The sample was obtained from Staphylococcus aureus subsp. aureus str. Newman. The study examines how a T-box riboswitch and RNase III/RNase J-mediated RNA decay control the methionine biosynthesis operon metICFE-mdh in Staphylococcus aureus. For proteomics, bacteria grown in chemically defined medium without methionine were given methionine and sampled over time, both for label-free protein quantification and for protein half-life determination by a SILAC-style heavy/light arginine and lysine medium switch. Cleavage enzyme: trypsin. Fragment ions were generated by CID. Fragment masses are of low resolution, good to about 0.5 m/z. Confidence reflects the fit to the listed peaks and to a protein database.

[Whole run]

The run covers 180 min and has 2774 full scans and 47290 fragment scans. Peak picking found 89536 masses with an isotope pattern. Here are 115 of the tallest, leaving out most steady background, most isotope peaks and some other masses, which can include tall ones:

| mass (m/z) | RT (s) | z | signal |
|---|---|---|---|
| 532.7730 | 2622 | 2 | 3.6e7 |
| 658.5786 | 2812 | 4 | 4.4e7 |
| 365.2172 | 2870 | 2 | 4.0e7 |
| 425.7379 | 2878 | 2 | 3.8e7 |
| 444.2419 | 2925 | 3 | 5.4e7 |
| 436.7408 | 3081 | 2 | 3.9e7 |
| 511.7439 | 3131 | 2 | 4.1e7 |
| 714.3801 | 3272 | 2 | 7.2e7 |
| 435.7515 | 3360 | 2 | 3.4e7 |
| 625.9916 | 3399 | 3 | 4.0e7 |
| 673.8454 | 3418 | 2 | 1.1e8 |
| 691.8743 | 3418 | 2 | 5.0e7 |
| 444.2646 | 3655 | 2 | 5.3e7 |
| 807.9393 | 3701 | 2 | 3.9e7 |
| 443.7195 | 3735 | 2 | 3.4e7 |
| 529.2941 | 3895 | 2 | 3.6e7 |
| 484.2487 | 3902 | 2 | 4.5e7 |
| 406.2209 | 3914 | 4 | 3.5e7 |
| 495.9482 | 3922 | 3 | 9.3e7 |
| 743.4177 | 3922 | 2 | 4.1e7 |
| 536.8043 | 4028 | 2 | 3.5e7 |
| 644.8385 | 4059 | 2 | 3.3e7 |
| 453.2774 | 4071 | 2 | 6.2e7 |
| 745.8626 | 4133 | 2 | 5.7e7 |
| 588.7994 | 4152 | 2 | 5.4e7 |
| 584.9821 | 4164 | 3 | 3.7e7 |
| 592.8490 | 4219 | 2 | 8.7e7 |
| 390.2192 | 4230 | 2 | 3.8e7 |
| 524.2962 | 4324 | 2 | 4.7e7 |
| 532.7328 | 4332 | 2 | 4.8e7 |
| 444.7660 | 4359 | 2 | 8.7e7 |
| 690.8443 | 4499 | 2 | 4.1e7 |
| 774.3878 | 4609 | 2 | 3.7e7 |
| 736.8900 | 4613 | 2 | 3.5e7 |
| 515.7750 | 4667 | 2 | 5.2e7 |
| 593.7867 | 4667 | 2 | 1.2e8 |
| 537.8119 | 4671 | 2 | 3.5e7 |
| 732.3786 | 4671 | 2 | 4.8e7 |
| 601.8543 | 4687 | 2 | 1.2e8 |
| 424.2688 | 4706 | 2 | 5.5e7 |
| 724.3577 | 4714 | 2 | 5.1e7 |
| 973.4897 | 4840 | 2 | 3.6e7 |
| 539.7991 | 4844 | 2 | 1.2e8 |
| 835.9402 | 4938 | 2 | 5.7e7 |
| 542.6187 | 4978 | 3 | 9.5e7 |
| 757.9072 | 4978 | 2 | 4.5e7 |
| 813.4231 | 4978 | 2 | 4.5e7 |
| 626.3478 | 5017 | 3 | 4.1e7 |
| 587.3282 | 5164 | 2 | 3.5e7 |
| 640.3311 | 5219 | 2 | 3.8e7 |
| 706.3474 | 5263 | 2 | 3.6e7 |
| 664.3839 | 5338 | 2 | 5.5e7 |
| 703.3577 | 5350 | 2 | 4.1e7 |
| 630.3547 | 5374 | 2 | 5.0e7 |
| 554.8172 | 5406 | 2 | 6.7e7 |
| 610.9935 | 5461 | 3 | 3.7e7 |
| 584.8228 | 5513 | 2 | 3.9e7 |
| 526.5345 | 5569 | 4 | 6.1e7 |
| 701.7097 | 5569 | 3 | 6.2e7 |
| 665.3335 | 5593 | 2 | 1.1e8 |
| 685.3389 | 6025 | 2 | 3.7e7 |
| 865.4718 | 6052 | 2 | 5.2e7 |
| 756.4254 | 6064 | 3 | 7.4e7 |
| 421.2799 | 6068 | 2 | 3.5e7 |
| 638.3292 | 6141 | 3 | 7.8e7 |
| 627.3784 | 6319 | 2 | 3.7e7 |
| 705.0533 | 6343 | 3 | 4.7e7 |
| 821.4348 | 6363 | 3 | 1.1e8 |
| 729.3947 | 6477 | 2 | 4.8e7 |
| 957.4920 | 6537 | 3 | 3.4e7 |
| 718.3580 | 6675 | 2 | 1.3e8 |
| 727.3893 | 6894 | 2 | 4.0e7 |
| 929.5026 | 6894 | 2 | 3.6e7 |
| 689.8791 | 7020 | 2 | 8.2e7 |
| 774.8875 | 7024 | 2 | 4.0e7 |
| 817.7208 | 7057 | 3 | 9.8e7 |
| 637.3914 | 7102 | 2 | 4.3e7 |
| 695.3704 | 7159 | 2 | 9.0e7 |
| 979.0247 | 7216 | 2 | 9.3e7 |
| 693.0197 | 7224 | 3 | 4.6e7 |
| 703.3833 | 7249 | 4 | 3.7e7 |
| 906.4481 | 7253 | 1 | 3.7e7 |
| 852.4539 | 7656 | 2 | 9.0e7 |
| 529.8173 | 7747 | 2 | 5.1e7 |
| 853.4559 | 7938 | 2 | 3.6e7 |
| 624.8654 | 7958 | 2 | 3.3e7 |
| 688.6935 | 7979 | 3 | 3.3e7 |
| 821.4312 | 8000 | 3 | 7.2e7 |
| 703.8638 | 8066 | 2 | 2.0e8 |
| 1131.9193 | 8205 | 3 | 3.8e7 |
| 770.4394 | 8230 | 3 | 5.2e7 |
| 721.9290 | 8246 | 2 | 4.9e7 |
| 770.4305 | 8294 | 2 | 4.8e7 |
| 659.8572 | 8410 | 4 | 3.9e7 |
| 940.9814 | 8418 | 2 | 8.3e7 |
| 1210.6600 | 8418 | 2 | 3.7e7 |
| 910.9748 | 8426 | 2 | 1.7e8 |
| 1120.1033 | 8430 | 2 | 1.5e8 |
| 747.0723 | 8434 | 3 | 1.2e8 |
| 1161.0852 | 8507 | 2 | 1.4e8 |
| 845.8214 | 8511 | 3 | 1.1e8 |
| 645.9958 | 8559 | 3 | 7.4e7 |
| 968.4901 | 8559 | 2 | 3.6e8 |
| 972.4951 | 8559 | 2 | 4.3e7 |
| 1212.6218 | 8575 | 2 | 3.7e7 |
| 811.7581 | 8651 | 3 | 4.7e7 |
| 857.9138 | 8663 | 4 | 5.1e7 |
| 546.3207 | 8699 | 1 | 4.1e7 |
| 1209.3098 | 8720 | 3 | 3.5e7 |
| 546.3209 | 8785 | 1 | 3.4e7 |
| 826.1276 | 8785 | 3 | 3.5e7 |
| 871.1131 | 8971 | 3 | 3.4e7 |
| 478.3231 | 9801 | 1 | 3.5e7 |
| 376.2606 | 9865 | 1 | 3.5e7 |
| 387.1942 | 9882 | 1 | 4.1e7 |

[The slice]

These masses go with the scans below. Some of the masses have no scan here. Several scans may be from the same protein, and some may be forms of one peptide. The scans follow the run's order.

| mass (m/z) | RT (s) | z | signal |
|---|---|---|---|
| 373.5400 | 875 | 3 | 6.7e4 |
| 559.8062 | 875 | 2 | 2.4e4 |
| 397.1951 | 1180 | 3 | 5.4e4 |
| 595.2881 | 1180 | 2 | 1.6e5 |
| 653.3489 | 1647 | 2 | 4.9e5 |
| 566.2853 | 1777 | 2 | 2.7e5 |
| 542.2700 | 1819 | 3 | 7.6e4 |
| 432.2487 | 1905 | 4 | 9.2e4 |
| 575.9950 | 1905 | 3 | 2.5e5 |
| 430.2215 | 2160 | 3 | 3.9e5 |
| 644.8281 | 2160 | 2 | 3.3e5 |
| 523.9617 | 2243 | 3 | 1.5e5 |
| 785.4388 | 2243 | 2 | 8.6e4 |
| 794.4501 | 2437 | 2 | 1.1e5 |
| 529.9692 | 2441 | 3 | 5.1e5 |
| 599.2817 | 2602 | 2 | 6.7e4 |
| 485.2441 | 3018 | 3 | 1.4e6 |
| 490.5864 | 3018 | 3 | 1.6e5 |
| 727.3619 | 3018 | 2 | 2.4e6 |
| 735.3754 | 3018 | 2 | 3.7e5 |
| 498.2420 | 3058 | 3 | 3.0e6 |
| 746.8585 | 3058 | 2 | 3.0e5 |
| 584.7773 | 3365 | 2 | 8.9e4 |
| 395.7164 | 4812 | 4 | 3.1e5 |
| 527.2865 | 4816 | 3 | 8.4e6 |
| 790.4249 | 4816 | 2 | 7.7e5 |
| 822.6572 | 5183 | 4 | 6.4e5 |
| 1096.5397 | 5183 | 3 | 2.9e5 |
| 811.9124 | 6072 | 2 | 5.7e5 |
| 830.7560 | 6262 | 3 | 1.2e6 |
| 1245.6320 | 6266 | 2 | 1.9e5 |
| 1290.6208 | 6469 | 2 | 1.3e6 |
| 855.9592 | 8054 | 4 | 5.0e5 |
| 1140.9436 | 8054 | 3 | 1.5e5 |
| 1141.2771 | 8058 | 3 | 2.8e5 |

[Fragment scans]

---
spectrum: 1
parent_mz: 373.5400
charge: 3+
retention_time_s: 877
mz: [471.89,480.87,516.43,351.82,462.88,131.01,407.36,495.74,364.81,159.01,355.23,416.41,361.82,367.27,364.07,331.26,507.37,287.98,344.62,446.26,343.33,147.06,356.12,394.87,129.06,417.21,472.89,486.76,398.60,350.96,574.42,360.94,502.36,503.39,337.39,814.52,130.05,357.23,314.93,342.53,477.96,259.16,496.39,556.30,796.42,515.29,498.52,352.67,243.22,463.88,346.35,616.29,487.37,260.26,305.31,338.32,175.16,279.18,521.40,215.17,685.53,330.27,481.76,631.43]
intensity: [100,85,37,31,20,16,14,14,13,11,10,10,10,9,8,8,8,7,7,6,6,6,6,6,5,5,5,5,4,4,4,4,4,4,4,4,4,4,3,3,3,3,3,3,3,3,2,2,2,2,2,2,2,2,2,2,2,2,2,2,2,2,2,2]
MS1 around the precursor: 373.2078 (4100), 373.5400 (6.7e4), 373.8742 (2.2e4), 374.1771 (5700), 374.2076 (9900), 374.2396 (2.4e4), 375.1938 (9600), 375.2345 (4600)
Top candidate: SAEEKKDALK (confidence 0.99)
Protein: Chaperone protein DnaK (dnaK, A6QHC3)
Fragment annotation: y1 (147.06), y3 (331.26), y4 (446.26), y5 (574.42), y6(2+) (351.82), y7(2+) (416.41), y8(2+) (480.87), y9(2+) (516.43), b2 (159.01), b3 (287.98), b9(2+) (486.76), y1-H2O (129.06), y5-H2O (556.30), y7-H2O(2+) (407.36), y8-H2O(2+) (471.89), a2 (131.01)

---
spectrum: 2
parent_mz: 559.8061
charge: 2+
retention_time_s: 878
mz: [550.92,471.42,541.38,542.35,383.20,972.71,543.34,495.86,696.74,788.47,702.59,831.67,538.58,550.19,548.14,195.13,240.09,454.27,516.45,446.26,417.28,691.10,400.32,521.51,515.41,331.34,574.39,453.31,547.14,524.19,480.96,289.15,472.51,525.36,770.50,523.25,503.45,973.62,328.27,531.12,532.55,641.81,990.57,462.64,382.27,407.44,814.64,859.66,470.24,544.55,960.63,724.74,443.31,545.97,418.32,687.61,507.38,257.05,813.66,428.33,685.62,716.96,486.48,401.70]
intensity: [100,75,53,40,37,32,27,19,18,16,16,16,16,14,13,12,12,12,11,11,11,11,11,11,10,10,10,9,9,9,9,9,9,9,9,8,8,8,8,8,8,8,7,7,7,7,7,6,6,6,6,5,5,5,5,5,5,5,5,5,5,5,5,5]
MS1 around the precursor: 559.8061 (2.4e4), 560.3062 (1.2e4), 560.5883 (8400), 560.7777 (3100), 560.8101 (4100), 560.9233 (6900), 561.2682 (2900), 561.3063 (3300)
The same neutral mass as scan 1, in a different charge state and at about the same time. The peaks in common include scan 1's y3, y4, y5, y8(2+) and y9(2+).
Top candidate: SAEEKKDALK (confidence 0.99)
Protein: Chaperone protein DnaK (dnaK, A6QHC3)
Fragment annotation: y3 (331.34), y4 (446.26), y5 (574.39), y6 (702.59), y7 (831.67), y8 (960.63), y8(2+) (480.96), y9(2+) (516.45), b4 (417.28), b7 (788.47), b8 (859.66), b9 (972.71), y4-H2O (428.33), y6-NH3 (685.62), y7-H2O (813.66), y7-NH3 (814.64), b7-H2O (770.50), prec-H2O(2+) (550.92), b9+i (973.62)

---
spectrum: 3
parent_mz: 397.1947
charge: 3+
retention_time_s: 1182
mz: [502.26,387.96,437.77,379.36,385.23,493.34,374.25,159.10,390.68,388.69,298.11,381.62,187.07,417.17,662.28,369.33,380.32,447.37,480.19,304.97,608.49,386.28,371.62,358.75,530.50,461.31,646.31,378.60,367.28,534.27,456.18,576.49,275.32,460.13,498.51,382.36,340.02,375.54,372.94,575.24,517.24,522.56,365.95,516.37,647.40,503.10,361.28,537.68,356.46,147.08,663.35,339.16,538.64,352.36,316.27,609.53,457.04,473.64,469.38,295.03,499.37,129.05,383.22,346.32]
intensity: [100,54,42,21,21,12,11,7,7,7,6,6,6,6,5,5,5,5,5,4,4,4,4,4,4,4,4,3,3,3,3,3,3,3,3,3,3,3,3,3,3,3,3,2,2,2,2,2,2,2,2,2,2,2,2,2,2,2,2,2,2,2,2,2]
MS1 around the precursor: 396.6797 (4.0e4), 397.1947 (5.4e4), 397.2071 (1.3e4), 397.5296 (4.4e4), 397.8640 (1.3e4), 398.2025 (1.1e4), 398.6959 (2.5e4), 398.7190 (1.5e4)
Top candidate: DAEVNAEADKK (confidence 0.99)
Protein: Chaperone protein DnaK (dnaK, A6QHC3)
Fragment annotation: y1 (147.08), y2 (275.32), y4 (461.31), y7(2+) (387.96), y8(2+) (437.77), y9(2+) (502.26), b2 (187.07), y7-H2O(2+) (379.36), y9-H2O(2+) (493.34)

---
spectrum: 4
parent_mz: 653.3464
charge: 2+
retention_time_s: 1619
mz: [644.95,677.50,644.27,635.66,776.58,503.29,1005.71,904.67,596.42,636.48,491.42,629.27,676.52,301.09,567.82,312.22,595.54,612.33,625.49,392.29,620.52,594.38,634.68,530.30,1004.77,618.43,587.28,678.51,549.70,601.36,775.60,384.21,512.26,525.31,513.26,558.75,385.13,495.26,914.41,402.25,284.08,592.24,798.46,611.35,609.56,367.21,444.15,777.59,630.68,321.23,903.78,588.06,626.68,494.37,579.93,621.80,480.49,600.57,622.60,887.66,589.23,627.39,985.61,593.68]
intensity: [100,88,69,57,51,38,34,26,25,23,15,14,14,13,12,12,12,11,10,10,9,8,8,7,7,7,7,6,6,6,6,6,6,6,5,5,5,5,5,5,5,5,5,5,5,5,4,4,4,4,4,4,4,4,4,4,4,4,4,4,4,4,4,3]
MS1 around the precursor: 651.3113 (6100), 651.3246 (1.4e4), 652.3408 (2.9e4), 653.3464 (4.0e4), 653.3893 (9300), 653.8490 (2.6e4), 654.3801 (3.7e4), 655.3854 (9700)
Top candidate: NGETQVGEVAK(+8)R(+10) (confidence 0.99)
Protein: Chaperone protein DnaK (dnaK, A6QHC3)
Fragment annotation: y2 (321.23), y3 (392.29), y4 (491.42), y5 (620.52), y6 (677.50), y7 (776.58), y8 (904.67), y9 (1005.71), y9(2+) (503.29), y10(2+) (567.82), y11(2+) (596.42), b3 (301.09), b4 (402.25), b5 (530.30), b6 (629.27), b9 (914.41), b10 (985.61), y8-NH3 (887.66), b3-NH3 (284.08), b4-H2O (384.21), b5-H2O (512.26), b6-H2O (611.35), b6-NH3 (612.33), b8-NH3 (798.46), a6 (601.36), prec-H2O(2+) (644.27), y6+i (678.51), y7+i (777.59)

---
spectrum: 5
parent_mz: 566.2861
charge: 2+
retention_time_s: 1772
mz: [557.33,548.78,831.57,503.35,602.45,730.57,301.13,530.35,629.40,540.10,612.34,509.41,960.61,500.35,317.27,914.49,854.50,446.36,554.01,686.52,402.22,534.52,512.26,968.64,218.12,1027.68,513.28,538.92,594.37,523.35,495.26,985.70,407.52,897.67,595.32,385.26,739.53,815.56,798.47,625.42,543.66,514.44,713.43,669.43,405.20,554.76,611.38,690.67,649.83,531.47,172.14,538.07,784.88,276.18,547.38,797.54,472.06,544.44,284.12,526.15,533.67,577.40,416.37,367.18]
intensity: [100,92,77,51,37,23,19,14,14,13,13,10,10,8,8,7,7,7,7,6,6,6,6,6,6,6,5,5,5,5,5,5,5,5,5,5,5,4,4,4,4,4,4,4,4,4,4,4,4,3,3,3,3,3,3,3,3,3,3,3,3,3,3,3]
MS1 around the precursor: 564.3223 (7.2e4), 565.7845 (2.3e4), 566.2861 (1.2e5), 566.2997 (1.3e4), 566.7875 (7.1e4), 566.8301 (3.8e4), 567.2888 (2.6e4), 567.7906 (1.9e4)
Against scan 4, this peptide measures about 174.12 Da lighter. The peaks in common include that scan's b3, b4, b5, b6, b9 and b10. Shifted by that mass: scan 4's y4 to 317.27 (y3 here), y5 to 446.36 (y4 here), y6 to 503.35 (y5 here), y7 to 602.45 (y6 here), y8 to 730.57 (y7 here).
Top candidate: NGETQVGEVAK (confidence 0.99)
Protein: Chaperone protein DnaK (dnaK, A6QHC3)
Fragment annotation: y3 (317.27), y4 (446.36), y5 (503.35), y6 (602.45), y7 (730.57), y8 (831.57), y8(2+) (416.37), y9 (960.61), y10(2+) (509.41), b2 (172.14), b3 (301.13), b4 (402.22), b5 (530.35), b6 (629.40), b7 (686.52), b8 (815.56), b9 (914.49), b10 (985.70), y7-NH3 (713.43), y10-H2O(2+) (500.35), b3-NH3 (284.12), b4-NH3 (385.26), b5-H2O (512.26), b6-H2O (611.38), b6-NH3 (612.34), b7-NH3 (669.43), b8-NH3 (798.47), prec-H2O(2+) (557.33), b5+i (531.47)

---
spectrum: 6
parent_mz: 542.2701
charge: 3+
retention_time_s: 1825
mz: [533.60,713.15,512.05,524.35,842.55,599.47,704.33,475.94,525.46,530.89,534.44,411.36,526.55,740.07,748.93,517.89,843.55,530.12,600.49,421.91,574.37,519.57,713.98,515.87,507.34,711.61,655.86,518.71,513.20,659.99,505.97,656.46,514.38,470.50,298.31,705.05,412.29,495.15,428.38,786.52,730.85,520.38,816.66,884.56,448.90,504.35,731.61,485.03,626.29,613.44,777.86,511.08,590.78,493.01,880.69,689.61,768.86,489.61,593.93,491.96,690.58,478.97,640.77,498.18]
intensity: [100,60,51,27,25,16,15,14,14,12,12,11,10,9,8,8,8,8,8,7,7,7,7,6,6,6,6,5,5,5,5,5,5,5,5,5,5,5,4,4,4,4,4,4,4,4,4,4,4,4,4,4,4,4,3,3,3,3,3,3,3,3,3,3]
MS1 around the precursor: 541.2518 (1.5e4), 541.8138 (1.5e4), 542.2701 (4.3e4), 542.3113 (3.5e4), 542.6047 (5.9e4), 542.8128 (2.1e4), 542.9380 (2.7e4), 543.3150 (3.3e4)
Top candidate: AENIKTEQHYYTK (confidence 0.99)
Protein: Uncharacterized protein (NWMN_0996, A0A0H3K815)
Fragment annotation: y4 (574.37), y9(2+) (599.47), y11(2+) (713.15), b7 (786.52), b12(2+) (740.07), y3 or y6-H2O(2+) (411.36), y7-H2O(2+) or y11(3+) (475.94), y11-NH3(2+) or y11-H2O(2+) (704.33)

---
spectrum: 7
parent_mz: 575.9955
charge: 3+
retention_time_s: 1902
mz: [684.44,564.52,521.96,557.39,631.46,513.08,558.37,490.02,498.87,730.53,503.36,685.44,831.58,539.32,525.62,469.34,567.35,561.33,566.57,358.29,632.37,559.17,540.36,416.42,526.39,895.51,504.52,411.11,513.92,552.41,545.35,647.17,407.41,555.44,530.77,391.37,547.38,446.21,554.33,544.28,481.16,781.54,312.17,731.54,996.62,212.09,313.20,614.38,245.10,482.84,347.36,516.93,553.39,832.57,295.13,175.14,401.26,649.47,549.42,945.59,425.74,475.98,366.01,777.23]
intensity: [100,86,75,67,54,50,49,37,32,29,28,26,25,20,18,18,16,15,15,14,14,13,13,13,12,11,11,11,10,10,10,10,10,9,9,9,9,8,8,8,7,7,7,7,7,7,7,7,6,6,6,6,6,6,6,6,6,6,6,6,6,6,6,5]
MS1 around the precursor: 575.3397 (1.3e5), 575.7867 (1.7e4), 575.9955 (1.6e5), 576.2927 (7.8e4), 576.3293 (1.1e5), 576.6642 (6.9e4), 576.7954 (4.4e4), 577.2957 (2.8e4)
Top candidate: RQAITNPNTVQSIKR (confidence 0.99)
Protein: Chaperone protein DnaK (dnaK, A6QHC3)
Fragment annotation: y1 (175.14), y4 (503.36), y5 (631.46), y6 (730.53), y7 (831.58), y8 (945.59), y9(2+) (521.96), b4 (469.34), b6 (684.44), b7 (781.54), b7(2+) (391.37), b8 (895.51), b9 (996.62), b9(2+) (498.87), y5-NH3 (614.38), y7-H2O(2+) (407.41), b5-H2O (552.41), b9-H2O(2+) (490.02), b10-H2O(2+) (539.32), y3 or y7(2+) (416.42), y4+i (504.52), y5+i (632.37), b6+i (685.44), y6+i (731.54), y7+i (832.57)

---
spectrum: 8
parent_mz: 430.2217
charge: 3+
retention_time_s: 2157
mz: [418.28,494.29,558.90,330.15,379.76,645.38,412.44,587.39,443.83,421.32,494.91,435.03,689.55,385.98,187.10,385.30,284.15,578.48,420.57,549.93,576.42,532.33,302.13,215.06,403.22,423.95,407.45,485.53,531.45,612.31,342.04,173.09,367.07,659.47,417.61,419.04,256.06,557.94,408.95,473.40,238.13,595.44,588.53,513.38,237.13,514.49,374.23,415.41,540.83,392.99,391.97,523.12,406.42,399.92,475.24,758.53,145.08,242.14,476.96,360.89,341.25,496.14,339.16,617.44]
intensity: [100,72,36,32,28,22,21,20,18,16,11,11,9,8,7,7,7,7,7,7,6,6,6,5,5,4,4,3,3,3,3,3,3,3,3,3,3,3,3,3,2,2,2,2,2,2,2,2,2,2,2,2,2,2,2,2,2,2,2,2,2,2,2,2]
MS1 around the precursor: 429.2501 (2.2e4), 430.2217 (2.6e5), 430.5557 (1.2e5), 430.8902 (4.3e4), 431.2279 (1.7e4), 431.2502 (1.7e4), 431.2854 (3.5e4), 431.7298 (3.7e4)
Top candidate: N(deam)GETQVGEVAKR (confidence 0.99)
Protein: Chaperone protein DnaK (dnaK, A6QHC3)
Fragment annotation: y3 (374.23), y4 (473.40), y6 (659.47), y7(2+) (379.76), y8(2+) (443.83), y9(2+) (494.29), y10(2+) (558.90), y11(2+) (587.39), b2 (173.09), b3 (302.13), b4 (403.22), b11(2+) (557.94), y8-H2O(2+) (435.03), y6(2+) or y9(3+) (330.15), b4-NH3 or y11-H2O(3+) (385.98)

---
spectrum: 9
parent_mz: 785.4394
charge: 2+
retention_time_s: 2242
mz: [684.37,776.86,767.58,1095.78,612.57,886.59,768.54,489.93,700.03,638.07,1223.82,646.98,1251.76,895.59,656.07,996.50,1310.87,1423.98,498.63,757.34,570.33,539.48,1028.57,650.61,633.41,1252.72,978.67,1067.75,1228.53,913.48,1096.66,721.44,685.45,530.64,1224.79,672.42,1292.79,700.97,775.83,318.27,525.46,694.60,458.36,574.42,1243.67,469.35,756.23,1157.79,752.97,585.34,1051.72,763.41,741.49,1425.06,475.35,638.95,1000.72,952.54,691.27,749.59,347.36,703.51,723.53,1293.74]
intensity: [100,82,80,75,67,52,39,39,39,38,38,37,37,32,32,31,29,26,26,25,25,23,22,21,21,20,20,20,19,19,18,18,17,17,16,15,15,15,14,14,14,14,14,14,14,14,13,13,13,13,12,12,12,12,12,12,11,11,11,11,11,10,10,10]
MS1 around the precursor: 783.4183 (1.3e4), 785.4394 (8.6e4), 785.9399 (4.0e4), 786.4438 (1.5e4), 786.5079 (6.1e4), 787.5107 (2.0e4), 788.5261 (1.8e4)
Relative to scan 7, the neutral mass is about 156.10 Da lighter. Recurring here: scan 7's b4, b6, b8 and b9. Moved by the same mass: that scan's y4 to 347.36 (y3 here), y5 to 475.35 (y4 here), y6 to 574.42 (y5 here).
Top candidate: RQAITNPNTVQSIK (confidence 0.99)
Protein: Chaperone protein DnaK (dnaK, A6QHC3)
Fragment annotation: y3 (347.36), y4 (475.35), y5 (574.42), y8 (886.59), y9 (1000.72), b4 (469.35), b5 (570.33), b6 (684.37), b8 (895.59), b9 (996.50), b10 (1095.78), b11 (1223.82), b11(2+) (612.57), b12 (1310.87), b12(2+) (656.07), b13 (1423.98), y4-NH3 (458.36), b7-H2O (763.41), b9-H2O (978.67), b12-H2O (1292.79), prec-H2O(2+) (776.86), b6+i (685.45), b10+i (1096.66), b11+i (1224.79), b13+i (1425.06)

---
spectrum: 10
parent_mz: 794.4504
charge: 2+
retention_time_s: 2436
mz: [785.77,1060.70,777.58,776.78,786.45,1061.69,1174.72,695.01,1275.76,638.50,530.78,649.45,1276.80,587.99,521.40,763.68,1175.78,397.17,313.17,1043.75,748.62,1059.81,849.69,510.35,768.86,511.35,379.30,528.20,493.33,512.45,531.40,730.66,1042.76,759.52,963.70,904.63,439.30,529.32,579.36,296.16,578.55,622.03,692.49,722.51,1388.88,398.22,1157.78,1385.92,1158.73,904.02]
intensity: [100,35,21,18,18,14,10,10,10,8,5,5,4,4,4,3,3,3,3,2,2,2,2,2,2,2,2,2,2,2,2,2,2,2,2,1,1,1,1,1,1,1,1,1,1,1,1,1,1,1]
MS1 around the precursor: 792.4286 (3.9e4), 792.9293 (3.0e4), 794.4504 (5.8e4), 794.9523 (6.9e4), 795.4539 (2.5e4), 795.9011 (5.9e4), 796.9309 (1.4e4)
Top candidate: QAITNPNTVQSIK(+8)R(+10) (confidence 0.99)
Protein: Chaperone protein DnaK (dnaK, A6QHC3)
Fragment annotation: y4 (521.40), y5 (649.45), y6 (748.62), y7 (849.69), y9 (1060.70), y9(2+) (530.78), y10 (1174.72), y10(2+) (587.99), y11 (1275.76), y11(2+) (638.50), y12(2+) (695.01), b3 (313.17), y9-NH3 (1043.75), b4-NH3 (397.17), b5-H2O (510.35), prec-H2O(2+) (785.77), b4-NH3+i (398.22), y9+i (1061.69), y10+i (1175.78), y11+i (1276.80)

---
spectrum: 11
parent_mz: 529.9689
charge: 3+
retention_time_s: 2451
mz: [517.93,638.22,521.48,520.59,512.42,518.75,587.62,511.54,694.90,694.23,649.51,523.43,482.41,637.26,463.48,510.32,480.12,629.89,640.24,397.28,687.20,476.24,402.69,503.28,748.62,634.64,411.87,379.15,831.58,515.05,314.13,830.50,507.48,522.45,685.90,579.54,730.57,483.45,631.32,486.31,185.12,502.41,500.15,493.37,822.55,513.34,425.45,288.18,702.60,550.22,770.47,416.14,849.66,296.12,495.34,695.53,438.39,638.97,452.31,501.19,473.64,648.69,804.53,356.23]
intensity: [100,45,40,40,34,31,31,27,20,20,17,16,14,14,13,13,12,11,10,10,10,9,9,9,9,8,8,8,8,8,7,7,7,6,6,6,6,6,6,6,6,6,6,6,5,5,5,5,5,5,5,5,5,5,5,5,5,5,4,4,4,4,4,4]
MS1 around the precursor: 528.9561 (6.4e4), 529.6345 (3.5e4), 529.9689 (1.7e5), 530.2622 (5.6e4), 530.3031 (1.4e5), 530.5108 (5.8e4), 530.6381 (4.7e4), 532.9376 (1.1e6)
Same neutral mass as scan 10, in a different charge state and at about the same time. Recurring here: scan 10's y4, y5, y6, y7, y10(2+), y11(2+) and y12(2+).
Top candidate: QAITNPNTVQSIK(+8)R(+10) (confidence 0.99)
Protein: Chaperone protein DnaK (dnaK, A6QHC3)
Fragment annotation: y1 (185.12), y4 (521.48), y5 (649.51), y6 (748.62), y7 (849.66), y7(2+) (425.45), y8(2+) (482.41), y10(2+) (587.62), y11(2+) (638.22), y12(2+) (694.90), b12(2+) (634.64), b13(2+) (702.60), b4-NH3 (397.28), b5-H2O (510.32), b8-H2O (822.55), b8-H2O(2+) (411.87), y4+i (522.45)

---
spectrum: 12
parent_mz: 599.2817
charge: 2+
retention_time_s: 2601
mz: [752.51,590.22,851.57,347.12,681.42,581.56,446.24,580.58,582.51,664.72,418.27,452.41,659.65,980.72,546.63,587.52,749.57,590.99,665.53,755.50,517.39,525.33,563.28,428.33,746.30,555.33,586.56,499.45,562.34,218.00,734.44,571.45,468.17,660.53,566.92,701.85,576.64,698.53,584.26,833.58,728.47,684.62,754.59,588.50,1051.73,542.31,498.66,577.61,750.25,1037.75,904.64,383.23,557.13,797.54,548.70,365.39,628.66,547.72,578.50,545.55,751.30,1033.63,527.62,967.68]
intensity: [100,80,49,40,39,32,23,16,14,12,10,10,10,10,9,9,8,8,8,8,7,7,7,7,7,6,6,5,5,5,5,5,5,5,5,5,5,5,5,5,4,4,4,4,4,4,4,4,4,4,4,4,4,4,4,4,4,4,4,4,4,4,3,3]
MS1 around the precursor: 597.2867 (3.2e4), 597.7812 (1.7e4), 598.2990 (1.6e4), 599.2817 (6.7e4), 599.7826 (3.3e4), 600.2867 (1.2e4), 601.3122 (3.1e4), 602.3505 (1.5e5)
Top candidate: C(cam)GEVATQSAFK (confidence 0.99)
Protein: HAD family hydrolase (NWMN_0535, A0A0H3K784)
Fragment annotation: y3 (365.39), y4 (452.41), y5 (580.58), y6 (681.42), y7 (752.51), y8 (851.57), y9 (980.72), y10 (1037.75), b3 (347.12), b4 (446.24), b5 (517.39), b7 (746.30), b9 (904.64), b10 (1051.73), y5-H2O (562.34), y7-H2O (734.44), b4-H2O (428.33), b5-H2O (499.45), b7-H2O (728.47), b10-H2O (1033.63), a4 (418.27), prec-H2O(2+) (590.22)

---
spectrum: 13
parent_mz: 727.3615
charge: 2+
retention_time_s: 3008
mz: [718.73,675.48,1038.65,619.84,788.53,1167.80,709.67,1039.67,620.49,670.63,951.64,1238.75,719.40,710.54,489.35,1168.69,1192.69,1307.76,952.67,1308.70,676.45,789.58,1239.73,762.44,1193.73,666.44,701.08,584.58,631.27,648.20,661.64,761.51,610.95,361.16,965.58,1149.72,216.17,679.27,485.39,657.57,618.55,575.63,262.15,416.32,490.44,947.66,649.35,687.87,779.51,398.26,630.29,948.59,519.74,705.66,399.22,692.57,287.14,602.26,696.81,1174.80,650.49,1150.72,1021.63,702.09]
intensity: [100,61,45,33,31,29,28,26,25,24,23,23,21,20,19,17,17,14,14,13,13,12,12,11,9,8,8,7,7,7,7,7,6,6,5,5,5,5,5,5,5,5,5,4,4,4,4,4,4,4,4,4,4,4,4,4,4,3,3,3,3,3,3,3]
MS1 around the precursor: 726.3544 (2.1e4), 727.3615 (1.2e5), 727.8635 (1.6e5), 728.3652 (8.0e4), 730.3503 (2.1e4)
Top candidate: NTAESYLGEKVDK (confidence 0.99)
Protein: Chaperone protein DnaK (dnaK, A6QHC3)
Fragment annotation: y2 (262.15), y3 (361.16), y4 (489.35), y5 (618.55), y6 (675.48), y7 (788.53), y8 (951.64), y9 (1038.65), y10 (1167.80), y10(2+) (584.58), y11 (1238.75), y11(2+) (619.84), y12(2+) (670.63), b2 (216.17), b3 (287.14), b4 (416.32), b6 (666.44), b7 (779.51), b9 (965.58), b11 (1192.69), b12 (1307.76), y6-H2O (657.57), y9-NH3 (1021.63), y10-H2O (1149.72), b4-H2O (398.26), b5-H2O (485.39), b7-H2O (761.51), b7-NH3 (762.44), b9-H2O (947.66), b11-H2O (1174.80), prec-H2O(2+) (718.73), y4+i (490.44), y6+i (676.45), y7+i (789.58), y8+i (952.67), y9+i (1039.67), y10+i (1168.69), b11+i (1193.73), y11+i (1239.73), b12+i (1308.70)

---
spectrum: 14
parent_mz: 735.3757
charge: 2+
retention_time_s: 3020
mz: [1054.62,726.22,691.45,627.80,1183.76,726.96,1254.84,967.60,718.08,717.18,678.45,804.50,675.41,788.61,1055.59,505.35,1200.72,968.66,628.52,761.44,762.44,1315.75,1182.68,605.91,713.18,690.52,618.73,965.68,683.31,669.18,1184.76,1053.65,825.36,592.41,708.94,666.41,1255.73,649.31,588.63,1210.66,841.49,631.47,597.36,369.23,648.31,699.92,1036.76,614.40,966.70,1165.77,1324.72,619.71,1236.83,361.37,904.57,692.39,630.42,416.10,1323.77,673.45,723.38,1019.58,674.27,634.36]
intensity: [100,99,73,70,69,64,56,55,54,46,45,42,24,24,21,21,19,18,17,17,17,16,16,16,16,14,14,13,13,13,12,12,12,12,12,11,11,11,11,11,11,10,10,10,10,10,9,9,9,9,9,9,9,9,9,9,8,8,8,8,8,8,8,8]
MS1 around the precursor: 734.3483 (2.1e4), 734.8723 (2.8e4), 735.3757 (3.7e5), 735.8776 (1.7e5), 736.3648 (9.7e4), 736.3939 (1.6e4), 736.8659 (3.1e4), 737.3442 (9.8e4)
Compared with scan 13, the neutral mass is about 16.03 Da heavier. Recurring here: that scan's b4 and b6. Moved by the same mass: that scan's y4 to 505.35, y5 to 634.36, y6 to 691.45, y7 to 804.50, y8 to 967.60.
Top candidate: NTAESYLGEK(+8)VDK(+8) (confidence 0.99)
Protein: Chaperone protein DnaK (dnaK, A6QHC3)
Fragment annotation: y3 (369.23), y4 (505.35), y5 (634.36), y6 (691.45), y7 (804.50), y8 (967.60), y9 (1054.62), y10 (1183.76), y11 (1254.84), y11(2+) (627.80), y12(2+) (678.45), b4 (416.10), b6 (666.41), b11 (1200.72), b12 (1315.75), y6-H2O (673.45), b6-H2O (648.31), b6-NH3 (649.31), b7-H2O (761.44), b7-NH3 (762.44), b11-H2O (1182.68), prec-H2O(2+) (726.22), y6+i (692.39), y8+i (968.66), y9+i (1055.59), y10+i (1184.76), y11+i (1255.73)

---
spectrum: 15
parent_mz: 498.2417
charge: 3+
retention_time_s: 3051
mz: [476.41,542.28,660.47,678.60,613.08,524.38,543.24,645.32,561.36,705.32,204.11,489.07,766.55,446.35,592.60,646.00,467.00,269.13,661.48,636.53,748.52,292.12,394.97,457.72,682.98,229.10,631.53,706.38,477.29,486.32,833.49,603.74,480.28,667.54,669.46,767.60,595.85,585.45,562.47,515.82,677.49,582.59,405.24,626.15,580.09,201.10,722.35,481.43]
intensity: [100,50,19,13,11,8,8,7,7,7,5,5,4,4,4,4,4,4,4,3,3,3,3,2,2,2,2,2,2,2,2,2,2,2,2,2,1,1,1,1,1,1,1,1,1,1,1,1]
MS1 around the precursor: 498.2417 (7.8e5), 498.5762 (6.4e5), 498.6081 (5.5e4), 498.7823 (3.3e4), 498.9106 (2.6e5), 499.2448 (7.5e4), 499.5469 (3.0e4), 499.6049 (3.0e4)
Top candidate: HMGTDYKVDIEGK (confidence 0.99)
Protein: Chaperone protein DnaK (dnaK, A6QHC3)
Fragment annotation: y2 (204.11), y4 (446.35), y5 (561.36), y6 (660.47), y7(2+) (394.97), y8(2+) (476.41), y11(2+) (613.08), y12(2+) (678.60), b2 (269.13), b5 (542.28), b6 (705.32), b8(2+) (467.00), b11(2+) (645.32), b11-H2O(2+) (636.53), y5+i (562.47), y6+i (661.48), b6+i (706.38)

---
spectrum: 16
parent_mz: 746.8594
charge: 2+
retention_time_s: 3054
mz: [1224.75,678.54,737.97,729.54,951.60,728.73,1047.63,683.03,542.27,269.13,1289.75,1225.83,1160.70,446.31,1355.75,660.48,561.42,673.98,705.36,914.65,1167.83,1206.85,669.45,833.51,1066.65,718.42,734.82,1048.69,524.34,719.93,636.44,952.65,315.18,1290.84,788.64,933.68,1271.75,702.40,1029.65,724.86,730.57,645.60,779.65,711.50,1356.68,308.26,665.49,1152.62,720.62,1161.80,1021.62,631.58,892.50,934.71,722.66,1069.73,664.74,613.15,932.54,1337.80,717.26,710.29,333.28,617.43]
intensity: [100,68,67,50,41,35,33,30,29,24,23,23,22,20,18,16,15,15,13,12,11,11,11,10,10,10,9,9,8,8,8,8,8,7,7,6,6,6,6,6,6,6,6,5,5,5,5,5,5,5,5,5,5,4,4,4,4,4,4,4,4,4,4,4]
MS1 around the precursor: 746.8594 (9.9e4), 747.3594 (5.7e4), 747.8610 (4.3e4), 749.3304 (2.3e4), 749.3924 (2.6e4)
The same neutral mass as scan 15, in a different charge state and at about the same time. The peaks in common include that scan's b2, b5, b6, y4, y5, y6, y11(2+) and y12(2+).
Top candidate: HMGTDYKVDIEGK (confidence 0.99)
Protein: Chaperone protein DnaK (dnaK, A6QHC3)
Fragment annotation: y3 (333.28), y4 (446.31), y5 (561.42), y6 (660.48), y7 (788.64), y8 (951.60), y9 (1066.65), y10 (1167.83), y11 (1224.75), y11(2+) (613.15), y12 (1355.75), y12(2+) (678.54), b2 (269.13), b5 (542.27), b6 (705.36), b7 (833.51), b8 (932.54), b9 (1047.63), b10 (1160.70), b11 (1289.75), b12(2+) (673.98), y8-H2O (933.68), y12-H2O (1337.80), y12-H2O(2+) (669.45), b3-H2O (308.26), b5-H2O (524.34), b8-H2O (914.65), b9-H2O (1029.65), b11-H2O (1271.75), prec-H2O(2+) (737.97), y8-H2O+i (934.71), y8+i (952.65), b10+i (1161.80), y11+i (1225.83), b11+i (1290.84), y12+i (1356.68)

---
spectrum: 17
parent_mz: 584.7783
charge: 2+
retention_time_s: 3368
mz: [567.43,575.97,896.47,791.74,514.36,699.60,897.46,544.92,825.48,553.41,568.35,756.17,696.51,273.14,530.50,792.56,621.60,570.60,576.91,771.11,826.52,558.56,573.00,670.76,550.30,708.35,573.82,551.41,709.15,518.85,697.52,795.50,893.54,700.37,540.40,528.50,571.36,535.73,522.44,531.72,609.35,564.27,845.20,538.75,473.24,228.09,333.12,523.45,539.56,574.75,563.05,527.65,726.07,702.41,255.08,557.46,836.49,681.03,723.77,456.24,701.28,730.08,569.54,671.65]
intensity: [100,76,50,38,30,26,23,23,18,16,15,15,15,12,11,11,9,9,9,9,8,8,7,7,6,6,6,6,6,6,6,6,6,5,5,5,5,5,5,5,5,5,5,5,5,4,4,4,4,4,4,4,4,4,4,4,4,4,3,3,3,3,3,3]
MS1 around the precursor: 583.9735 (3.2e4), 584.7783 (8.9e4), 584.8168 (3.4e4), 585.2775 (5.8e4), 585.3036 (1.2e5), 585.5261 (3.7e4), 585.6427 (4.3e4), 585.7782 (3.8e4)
Top candidate: (cam)-NTAESYLGEK (confidence 0.40)
Protein: Chaperone protein DnaK (dnaK, A6QHC3), if the peptide is right
Fragment annotation: y3 (333.12), y5 (609.35), y6 (696.51), y7 (825.48), y8 (896.47), b2 (273.14), b4 (473.24), b7 (836.49), b8 (893.54), b2-H2O (255.08), b4-NH3 (456.24), prec-H2O(2+) (575.97), y6+i (697.52), y7+i (826.52), y8+i (897.46)

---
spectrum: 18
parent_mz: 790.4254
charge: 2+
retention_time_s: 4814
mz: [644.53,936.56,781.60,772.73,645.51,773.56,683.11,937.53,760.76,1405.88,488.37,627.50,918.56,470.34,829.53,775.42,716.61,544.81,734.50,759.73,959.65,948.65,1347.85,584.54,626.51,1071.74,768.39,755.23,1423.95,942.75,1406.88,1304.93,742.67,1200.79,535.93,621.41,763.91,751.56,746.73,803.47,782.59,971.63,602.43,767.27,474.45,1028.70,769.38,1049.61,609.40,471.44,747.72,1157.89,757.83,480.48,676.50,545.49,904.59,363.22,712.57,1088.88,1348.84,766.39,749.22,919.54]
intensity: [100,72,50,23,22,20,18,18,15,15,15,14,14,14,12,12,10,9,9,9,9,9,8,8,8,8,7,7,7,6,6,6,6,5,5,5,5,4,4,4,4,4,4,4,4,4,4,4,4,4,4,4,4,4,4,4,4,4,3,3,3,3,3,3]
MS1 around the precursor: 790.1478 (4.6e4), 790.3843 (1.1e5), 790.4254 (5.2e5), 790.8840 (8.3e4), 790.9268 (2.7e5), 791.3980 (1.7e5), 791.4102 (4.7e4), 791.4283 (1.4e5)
Top candidate: SKFEELSDSLIRR (confidence 0.99)
Protein: Chaperone protein DnaK (dnaK, A6QHC3)
Fragment annotation: y5 (644.53), y6 (759.73), y8 (959.65), y8(2+) (480.48), y9(2+) (544.81), y10(2+) (609.40), y11(2+) (683.11), b3 (363.22), b5 (621.41), b6 (734.50), b8 (936.56), b12 (1405.88), y5-H2O (626.51), y5-NH3 (627.50), y7-NH3 (829.53), y9-NH3 (1071.74), y10-NH3 (1200.79), y11-NH3 (1347.85), b4-H2O (474.45), b6-H2O (716.61), b7-H2O (803.47), b8-H2O (918.56), prec-H2O(2+) (781.60), y5+i (645.51), b8+i (937.53), y11-NH3+i (1348.84), b12+i (1406.88)

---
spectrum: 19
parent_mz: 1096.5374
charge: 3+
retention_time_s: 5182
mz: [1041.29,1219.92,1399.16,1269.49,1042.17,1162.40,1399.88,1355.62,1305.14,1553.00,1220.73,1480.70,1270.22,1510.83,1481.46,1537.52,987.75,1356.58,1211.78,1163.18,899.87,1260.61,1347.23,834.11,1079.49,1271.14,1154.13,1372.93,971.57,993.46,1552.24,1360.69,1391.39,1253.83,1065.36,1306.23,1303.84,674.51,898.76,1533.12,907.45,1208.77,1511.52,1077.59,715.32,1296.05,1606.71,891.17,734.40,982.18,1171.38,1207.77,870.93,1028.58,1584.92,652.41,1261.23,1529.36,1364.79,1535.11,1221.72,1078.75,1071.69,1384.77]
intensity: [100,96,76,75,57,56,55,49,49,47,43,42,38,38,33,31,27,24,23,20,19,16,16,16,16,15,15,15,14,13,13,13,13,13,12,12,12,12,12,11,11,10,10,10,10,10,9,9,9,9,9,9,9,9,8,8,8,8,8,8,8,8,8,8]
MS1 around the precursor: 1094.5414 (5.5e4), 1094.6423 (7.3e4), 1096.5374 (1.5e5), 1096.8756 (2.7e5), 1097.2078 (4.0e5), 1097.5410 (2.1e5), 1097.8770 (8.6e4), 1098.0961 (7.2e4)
Top candidate: SQIYSTAVDNQPSVDVHVLQGER(+10)PMAADNK(+8) (confidence 0.90)
Protein: Chaperone protein DnaK (dnaK, A6QHC3)
Fragment annotation: y12(2+) (674.51), y16(2+) (899.87), y19(2+) (1041.29), y21(2+) (1162.40), y22(2+) (1219.92), y23(2+) (1269.49), y24(2+) (1305.14), y25(2+) (1355.62), y26(2+) (1399.16), y27(2+) (1480.70), b10 (1079.49), b7-NH3 (734.40)

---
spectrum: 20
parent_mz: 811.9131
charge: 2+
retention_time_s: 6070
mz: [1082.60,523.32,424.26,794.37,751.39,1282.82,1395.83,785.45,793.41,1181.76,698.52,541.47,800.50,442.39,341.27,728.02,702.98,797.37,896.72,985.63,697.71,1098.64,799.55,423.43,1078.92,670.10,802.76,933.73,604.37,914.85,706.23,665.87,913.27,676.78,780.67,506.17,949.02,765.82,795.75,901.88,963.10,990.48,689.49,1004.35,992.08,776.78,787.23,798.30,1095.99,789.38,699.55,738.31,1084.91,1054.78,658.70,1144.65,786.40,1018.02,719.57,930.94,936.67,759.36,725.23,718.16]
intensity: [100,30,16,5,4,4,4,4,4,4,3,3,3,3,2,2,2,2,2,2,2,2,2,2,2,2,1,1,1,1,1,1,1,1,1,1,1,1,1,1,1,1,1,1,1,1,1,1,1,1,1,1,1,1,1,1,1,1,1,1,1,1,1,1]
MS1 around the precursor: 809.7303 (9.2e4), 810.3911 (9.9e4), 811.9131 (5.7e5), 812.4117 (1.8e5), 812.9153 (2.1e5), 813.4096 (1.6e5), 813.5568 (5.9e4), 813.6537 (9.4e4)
Top candidate: (cam)-AVITVPAYFNDAER (confidence 0.65)
Protein: Chaperone protein DnaK (dnaK, A6QHC3), if the peptide is right
Fragment annotation: y6 (751.39), y8 (985.63), y9 (1082.60), y10 (1181.76), y11 (1282.82), y12 (1395.83), y12(2+) (698.52), b3 (341.27), b4 (442.39), b5 (541.47), b4-H2O (424.26), b5-H2O (523.32)

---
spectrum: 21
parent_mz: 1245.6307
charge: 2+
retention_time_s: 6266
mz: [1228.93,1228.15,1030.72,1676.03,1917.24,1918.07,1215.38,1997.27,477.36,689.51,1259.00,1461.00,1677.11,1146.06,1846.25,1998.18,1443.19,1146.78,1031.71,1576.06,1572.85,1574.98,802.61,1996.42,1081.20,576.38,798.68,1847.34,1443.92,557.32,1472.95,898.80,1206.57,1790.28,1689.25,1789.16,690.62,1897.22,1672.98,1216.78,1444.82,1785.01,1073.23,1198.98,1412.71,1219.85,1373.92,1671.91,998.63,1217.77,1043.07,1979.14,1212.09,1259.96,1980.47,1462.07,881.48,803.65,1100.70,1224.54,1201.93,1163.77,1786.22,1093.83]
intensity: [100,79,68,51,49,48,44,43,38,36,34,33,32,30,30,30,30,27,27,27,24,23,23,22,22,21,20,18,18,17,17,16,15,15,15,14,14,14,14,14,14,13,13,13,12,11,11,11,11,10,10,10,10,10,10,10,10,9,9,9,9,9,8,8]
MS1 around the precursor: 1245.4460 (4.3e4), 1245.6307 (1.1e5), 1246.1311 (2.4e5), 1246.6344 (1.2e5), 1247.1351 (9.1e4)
Top candidate: QAMKDAGLTNSDIDEVILVGGSTR (confidence 0.99)
Protein: Chaperone protein DnaK (dnaK, A6QHC3)
Fragment annotation: y5 (477.36), y6 (576.38), y7 (689.51), y8 (802.61), y11 (1146.06), y12 (1259.00), y13 (1373.92), y14 (1461.00), y15 (1574.98), y16 (1676.03), y17 (1789.16), y18 (1846.25), y19 (1917.24), b5-NH3 (557.32), b8-NH3 (798.68), b9-H2O (898.80), b11-NH3 (1100.70), b15-NH3 (1572.85), b16-NH3 (1671.91), b17-NH3 (1785.01), b18-H2O (1897.22), b19-NH3 (1997.27), b10 or y10 (1030.72), b14-NH3 or y14-NH3 (1443.92), y7+i (690.62), y8+i (803.65), y12+i (1259.96), y14+i (1462.07), y15+i (1576.06), b16-NH3+i (1672.98), y16+i (1677.11), y17+i (1790.28), y18+i (1847.34), y19+i (1918.07), b19-NH3+i (1998.18)

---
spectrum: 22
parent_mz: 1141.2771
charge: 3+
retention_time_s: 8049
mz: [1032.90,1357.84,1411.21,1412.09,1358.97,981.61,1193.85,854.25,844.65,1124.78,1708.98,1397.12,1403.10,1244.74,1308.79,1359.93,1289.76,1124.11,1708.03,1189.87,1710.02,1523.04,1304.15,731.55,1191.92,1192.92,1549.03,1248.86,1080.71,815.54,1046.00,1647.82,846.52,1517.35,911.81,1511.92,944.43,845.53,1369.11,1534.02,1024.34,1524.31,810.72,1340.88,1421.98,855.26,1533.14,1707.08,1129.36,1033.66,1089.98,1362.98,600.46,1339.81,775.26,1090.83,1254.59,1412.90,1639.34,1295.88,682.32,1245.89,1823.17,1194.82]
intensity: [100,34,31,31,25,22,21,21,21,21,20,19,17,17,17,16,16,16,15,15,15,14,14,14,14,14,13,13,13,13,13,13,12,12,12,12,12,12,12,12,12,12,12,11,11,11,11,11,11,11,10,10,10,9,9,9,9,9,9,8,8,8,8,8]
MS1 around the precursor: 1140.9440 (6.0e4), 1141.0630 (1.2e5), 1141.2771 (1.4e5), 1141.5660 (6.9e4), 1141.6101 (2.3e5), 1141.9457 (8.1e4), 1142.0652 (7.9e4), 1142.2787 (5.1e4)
Top candidate: KDLSGVSQTQISLPFISAGEN(deam)GPLHLEVNLTR (confidence 0.50); alternatively KDLSGVSQTQISLPFISAGENGPLHLEVNLTR picked at isotope +1 (confidence 0.25)
The 1 Da shift has two readings: isotope or deamidation.
Protein: Chaperone protein DnaK (dnaK, A6QHC3), if the peptide is right
Fragment annotation under the best match: y6 (731.55), y7 (844.65), y8 (981.61), y10 (1191.92), y11 (1248.86), y16 (1708.03), y19(2+) (1032.90), y20(2+) (1089.98), y22(2+) (1189.87), y31(2+) (1647.82), b6 (600.46), b8 (815.54), b12 (1244.74), b13 (1357.84), b25(2+) (1289.76), b27(2+) (1411.21), b29(2+) (1517.35), y19-H2O(2+) (1024.34), b13-H2O (1339.81), b13-NH3 (1340.88), y7+i (845.53), b12+i (1245.89), b13+i (1358.97)

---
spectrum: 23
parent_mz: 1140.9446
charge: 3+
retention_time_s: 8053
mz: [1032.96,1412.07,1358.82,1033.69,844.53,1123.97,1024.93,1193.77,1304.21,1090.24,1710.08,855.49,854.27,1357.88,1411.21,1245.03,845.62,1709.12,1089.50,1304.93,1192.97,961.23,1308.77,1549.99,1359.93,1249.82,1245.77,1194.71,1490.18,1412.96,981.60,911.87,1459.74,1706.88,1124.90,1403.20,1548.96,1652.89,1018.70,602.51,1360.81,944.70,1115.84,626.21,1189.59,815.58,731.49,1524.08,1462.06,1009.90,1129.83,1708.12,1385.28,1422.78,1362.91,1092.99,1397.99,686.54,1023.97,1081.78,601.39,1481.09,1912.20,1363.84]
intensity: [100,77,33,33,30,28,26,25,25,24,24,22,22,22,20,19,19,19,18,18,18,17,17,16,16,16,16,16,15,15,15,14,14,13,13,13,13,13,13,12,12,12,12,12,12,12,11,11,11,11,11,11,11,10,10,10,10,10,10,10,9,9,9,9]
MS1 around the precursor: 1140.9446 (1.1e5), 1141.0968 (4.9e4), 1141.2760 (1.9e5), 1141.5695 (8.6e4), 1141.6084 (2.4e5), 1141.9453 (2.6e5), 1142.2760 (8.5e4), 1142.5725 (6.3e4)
Top candidate: KDLSGVSQTQISLPFISAGENGPLHLEVNLTR (confidence 0.90)
Protein: Chaperone protein DnaK (dnaK, A6QHC3)
Fragment annotation: y5 (602.51), y6 (731.49), y7 (844.53), y8 (981.60), y12 (1362.91), y14 (1548.96), y16 (1706.88), y16(2+) (854.27), y19(2+) (1032.96), y20(2+) (1089.50), y22(2+) (1189.59), y26(2+) (1411.21), b8 (815.58), b13 (1357.88), b22(2+) (1115.84), b28(2+) (1459.74), y25-H2O(2+) (1358.82), y29-H2O(2+) (1524.08), y7+i (845.62), y12+i (1363.84)

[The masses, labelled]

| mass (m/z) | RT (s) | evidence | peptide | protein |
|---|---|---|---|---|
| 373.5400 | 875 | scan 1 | SAEEKKDALK | dnaK |
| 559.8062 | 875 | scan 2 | SAEEKKDALK | dnaK |
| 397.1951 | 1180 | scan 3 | DAEVNAEADKK | dnaK |
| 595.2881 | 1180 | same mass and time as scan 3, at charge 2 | DAEVNAEADKK | dnaK |
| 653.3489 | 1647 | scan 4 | NGETQVGEVAK(+8)R(+10) | dnaK |
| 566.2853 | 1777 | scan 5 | NGETQVGEVAK | dnaK |
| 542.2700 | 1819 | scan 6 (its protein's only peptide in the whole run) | AENIKTEQHYYTK | Uncharacterized protein (A0A0H3K815) (rests on one peptide) |
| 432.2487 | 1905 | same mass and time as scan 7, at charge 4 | RQAITNPNTVQSIKR | dnaK |
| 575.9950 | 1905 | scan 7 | RQAITNPNTVQSIKR | dnaK |
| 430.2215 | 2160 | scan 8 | N(deam)GETQVGEVAKR | dnaK |
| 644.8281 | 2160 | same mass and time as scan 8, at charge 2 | N(deam)GETQVGEVAKR | dnaK |
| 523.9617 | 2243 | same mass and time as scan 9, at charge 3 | RQAITNPNTVQSIK | dnaK |
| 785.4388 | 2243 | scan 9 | RQAITNPNTVQSIK | dnaK |
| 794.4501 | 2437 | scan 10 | QAITNPNTVQSIK(+8)R(+10) | dnaK |
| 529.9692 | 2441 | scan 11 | QAITNPNTVQSIK(+8)R(+10) | dnaK |
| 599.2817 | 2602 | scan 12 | C(cam)GEVATQSAFK | HAD family hydrolase (A0A0H3K784) |
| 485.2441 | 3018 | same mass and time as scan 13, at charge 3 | NTAESYLGEKVDK | dnaK |
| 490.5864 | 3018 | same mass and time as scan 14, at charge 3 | NTAESYLGEK(+8)VDK(+8) | dnaK |
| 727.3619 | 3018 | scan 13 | NTAESYLGEKVDK | dnaK |
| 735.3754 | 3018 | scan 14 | NTAESYLGEK(+8)VDK(+8) | dnaK |
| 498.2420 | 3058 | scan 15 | HMGTDYKVDIEGK | dnaK |
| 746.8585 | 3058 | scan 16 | HMGTDYKVDIEGK | dnaK |
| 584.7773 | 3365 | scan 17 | (cam)-NTAESYLGEK (only a guess) | dnaK, if the peptide is right |
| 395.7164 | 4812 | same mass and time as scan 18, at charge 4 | SKFEELSDSLIRR | dnaK |
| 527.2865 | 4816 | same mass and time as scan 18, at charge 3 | SKFEELSDSLIRR | dnaK |
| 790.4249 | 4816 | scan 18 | SKFEELSDSLIRR | dnaK |
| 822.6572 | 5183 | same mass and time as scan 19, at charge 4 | SQIYSTAVDNQPSVDVHVLQGER(+10)PMAADNK(+8) | dnaK |
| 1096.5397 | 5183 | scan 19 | SQIYSTAVDNQPSVDVHVLQGER(+10)PMAADNK(+8) | dnaK |
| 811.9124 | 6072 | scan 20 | (cam)-AVITVPAYFNDAER (uncertain) | dnaK, if the peptide is right |
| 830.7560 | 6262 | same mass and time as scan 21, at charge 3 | QAMKDAGLTNSDIDEVILVGGSTR | dnaK |
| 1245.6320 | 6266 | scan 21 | QAMKDAGLTNSDIDEVILVGGSTR | dnaK |
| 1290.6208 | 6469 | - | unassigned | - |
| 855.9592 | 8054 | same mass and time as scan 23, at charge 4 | KDLSGVSQTQISLPFISAGENGPLHLEVNLTR | dnaK |
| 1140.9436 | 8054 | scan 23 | KDLSGVSQTQISLPFISAGENGPLHLEVNLTR | dnaK |
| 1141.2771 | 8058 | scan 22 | KDLSGVSQTQISLPFISAGEN(deam)GPLHLEVNLTR (uncertain) | dnaK, if the peptide is right |

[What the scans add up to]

- Scans 1, 2, 3, 4, 5, 7, 8, 9, 10, 11, 13, 14, 15, 16, 18, 19, 21 and 23: 13 peptides of Chaperone protein DnaK (dnaK, A6QHC3). These scans cover residues 44-82, 99-111, 241-285, 292-315, 393-422, 488-498 and 534-543 of its 610 residues. Scans 17, 20 and 22 may belong here too.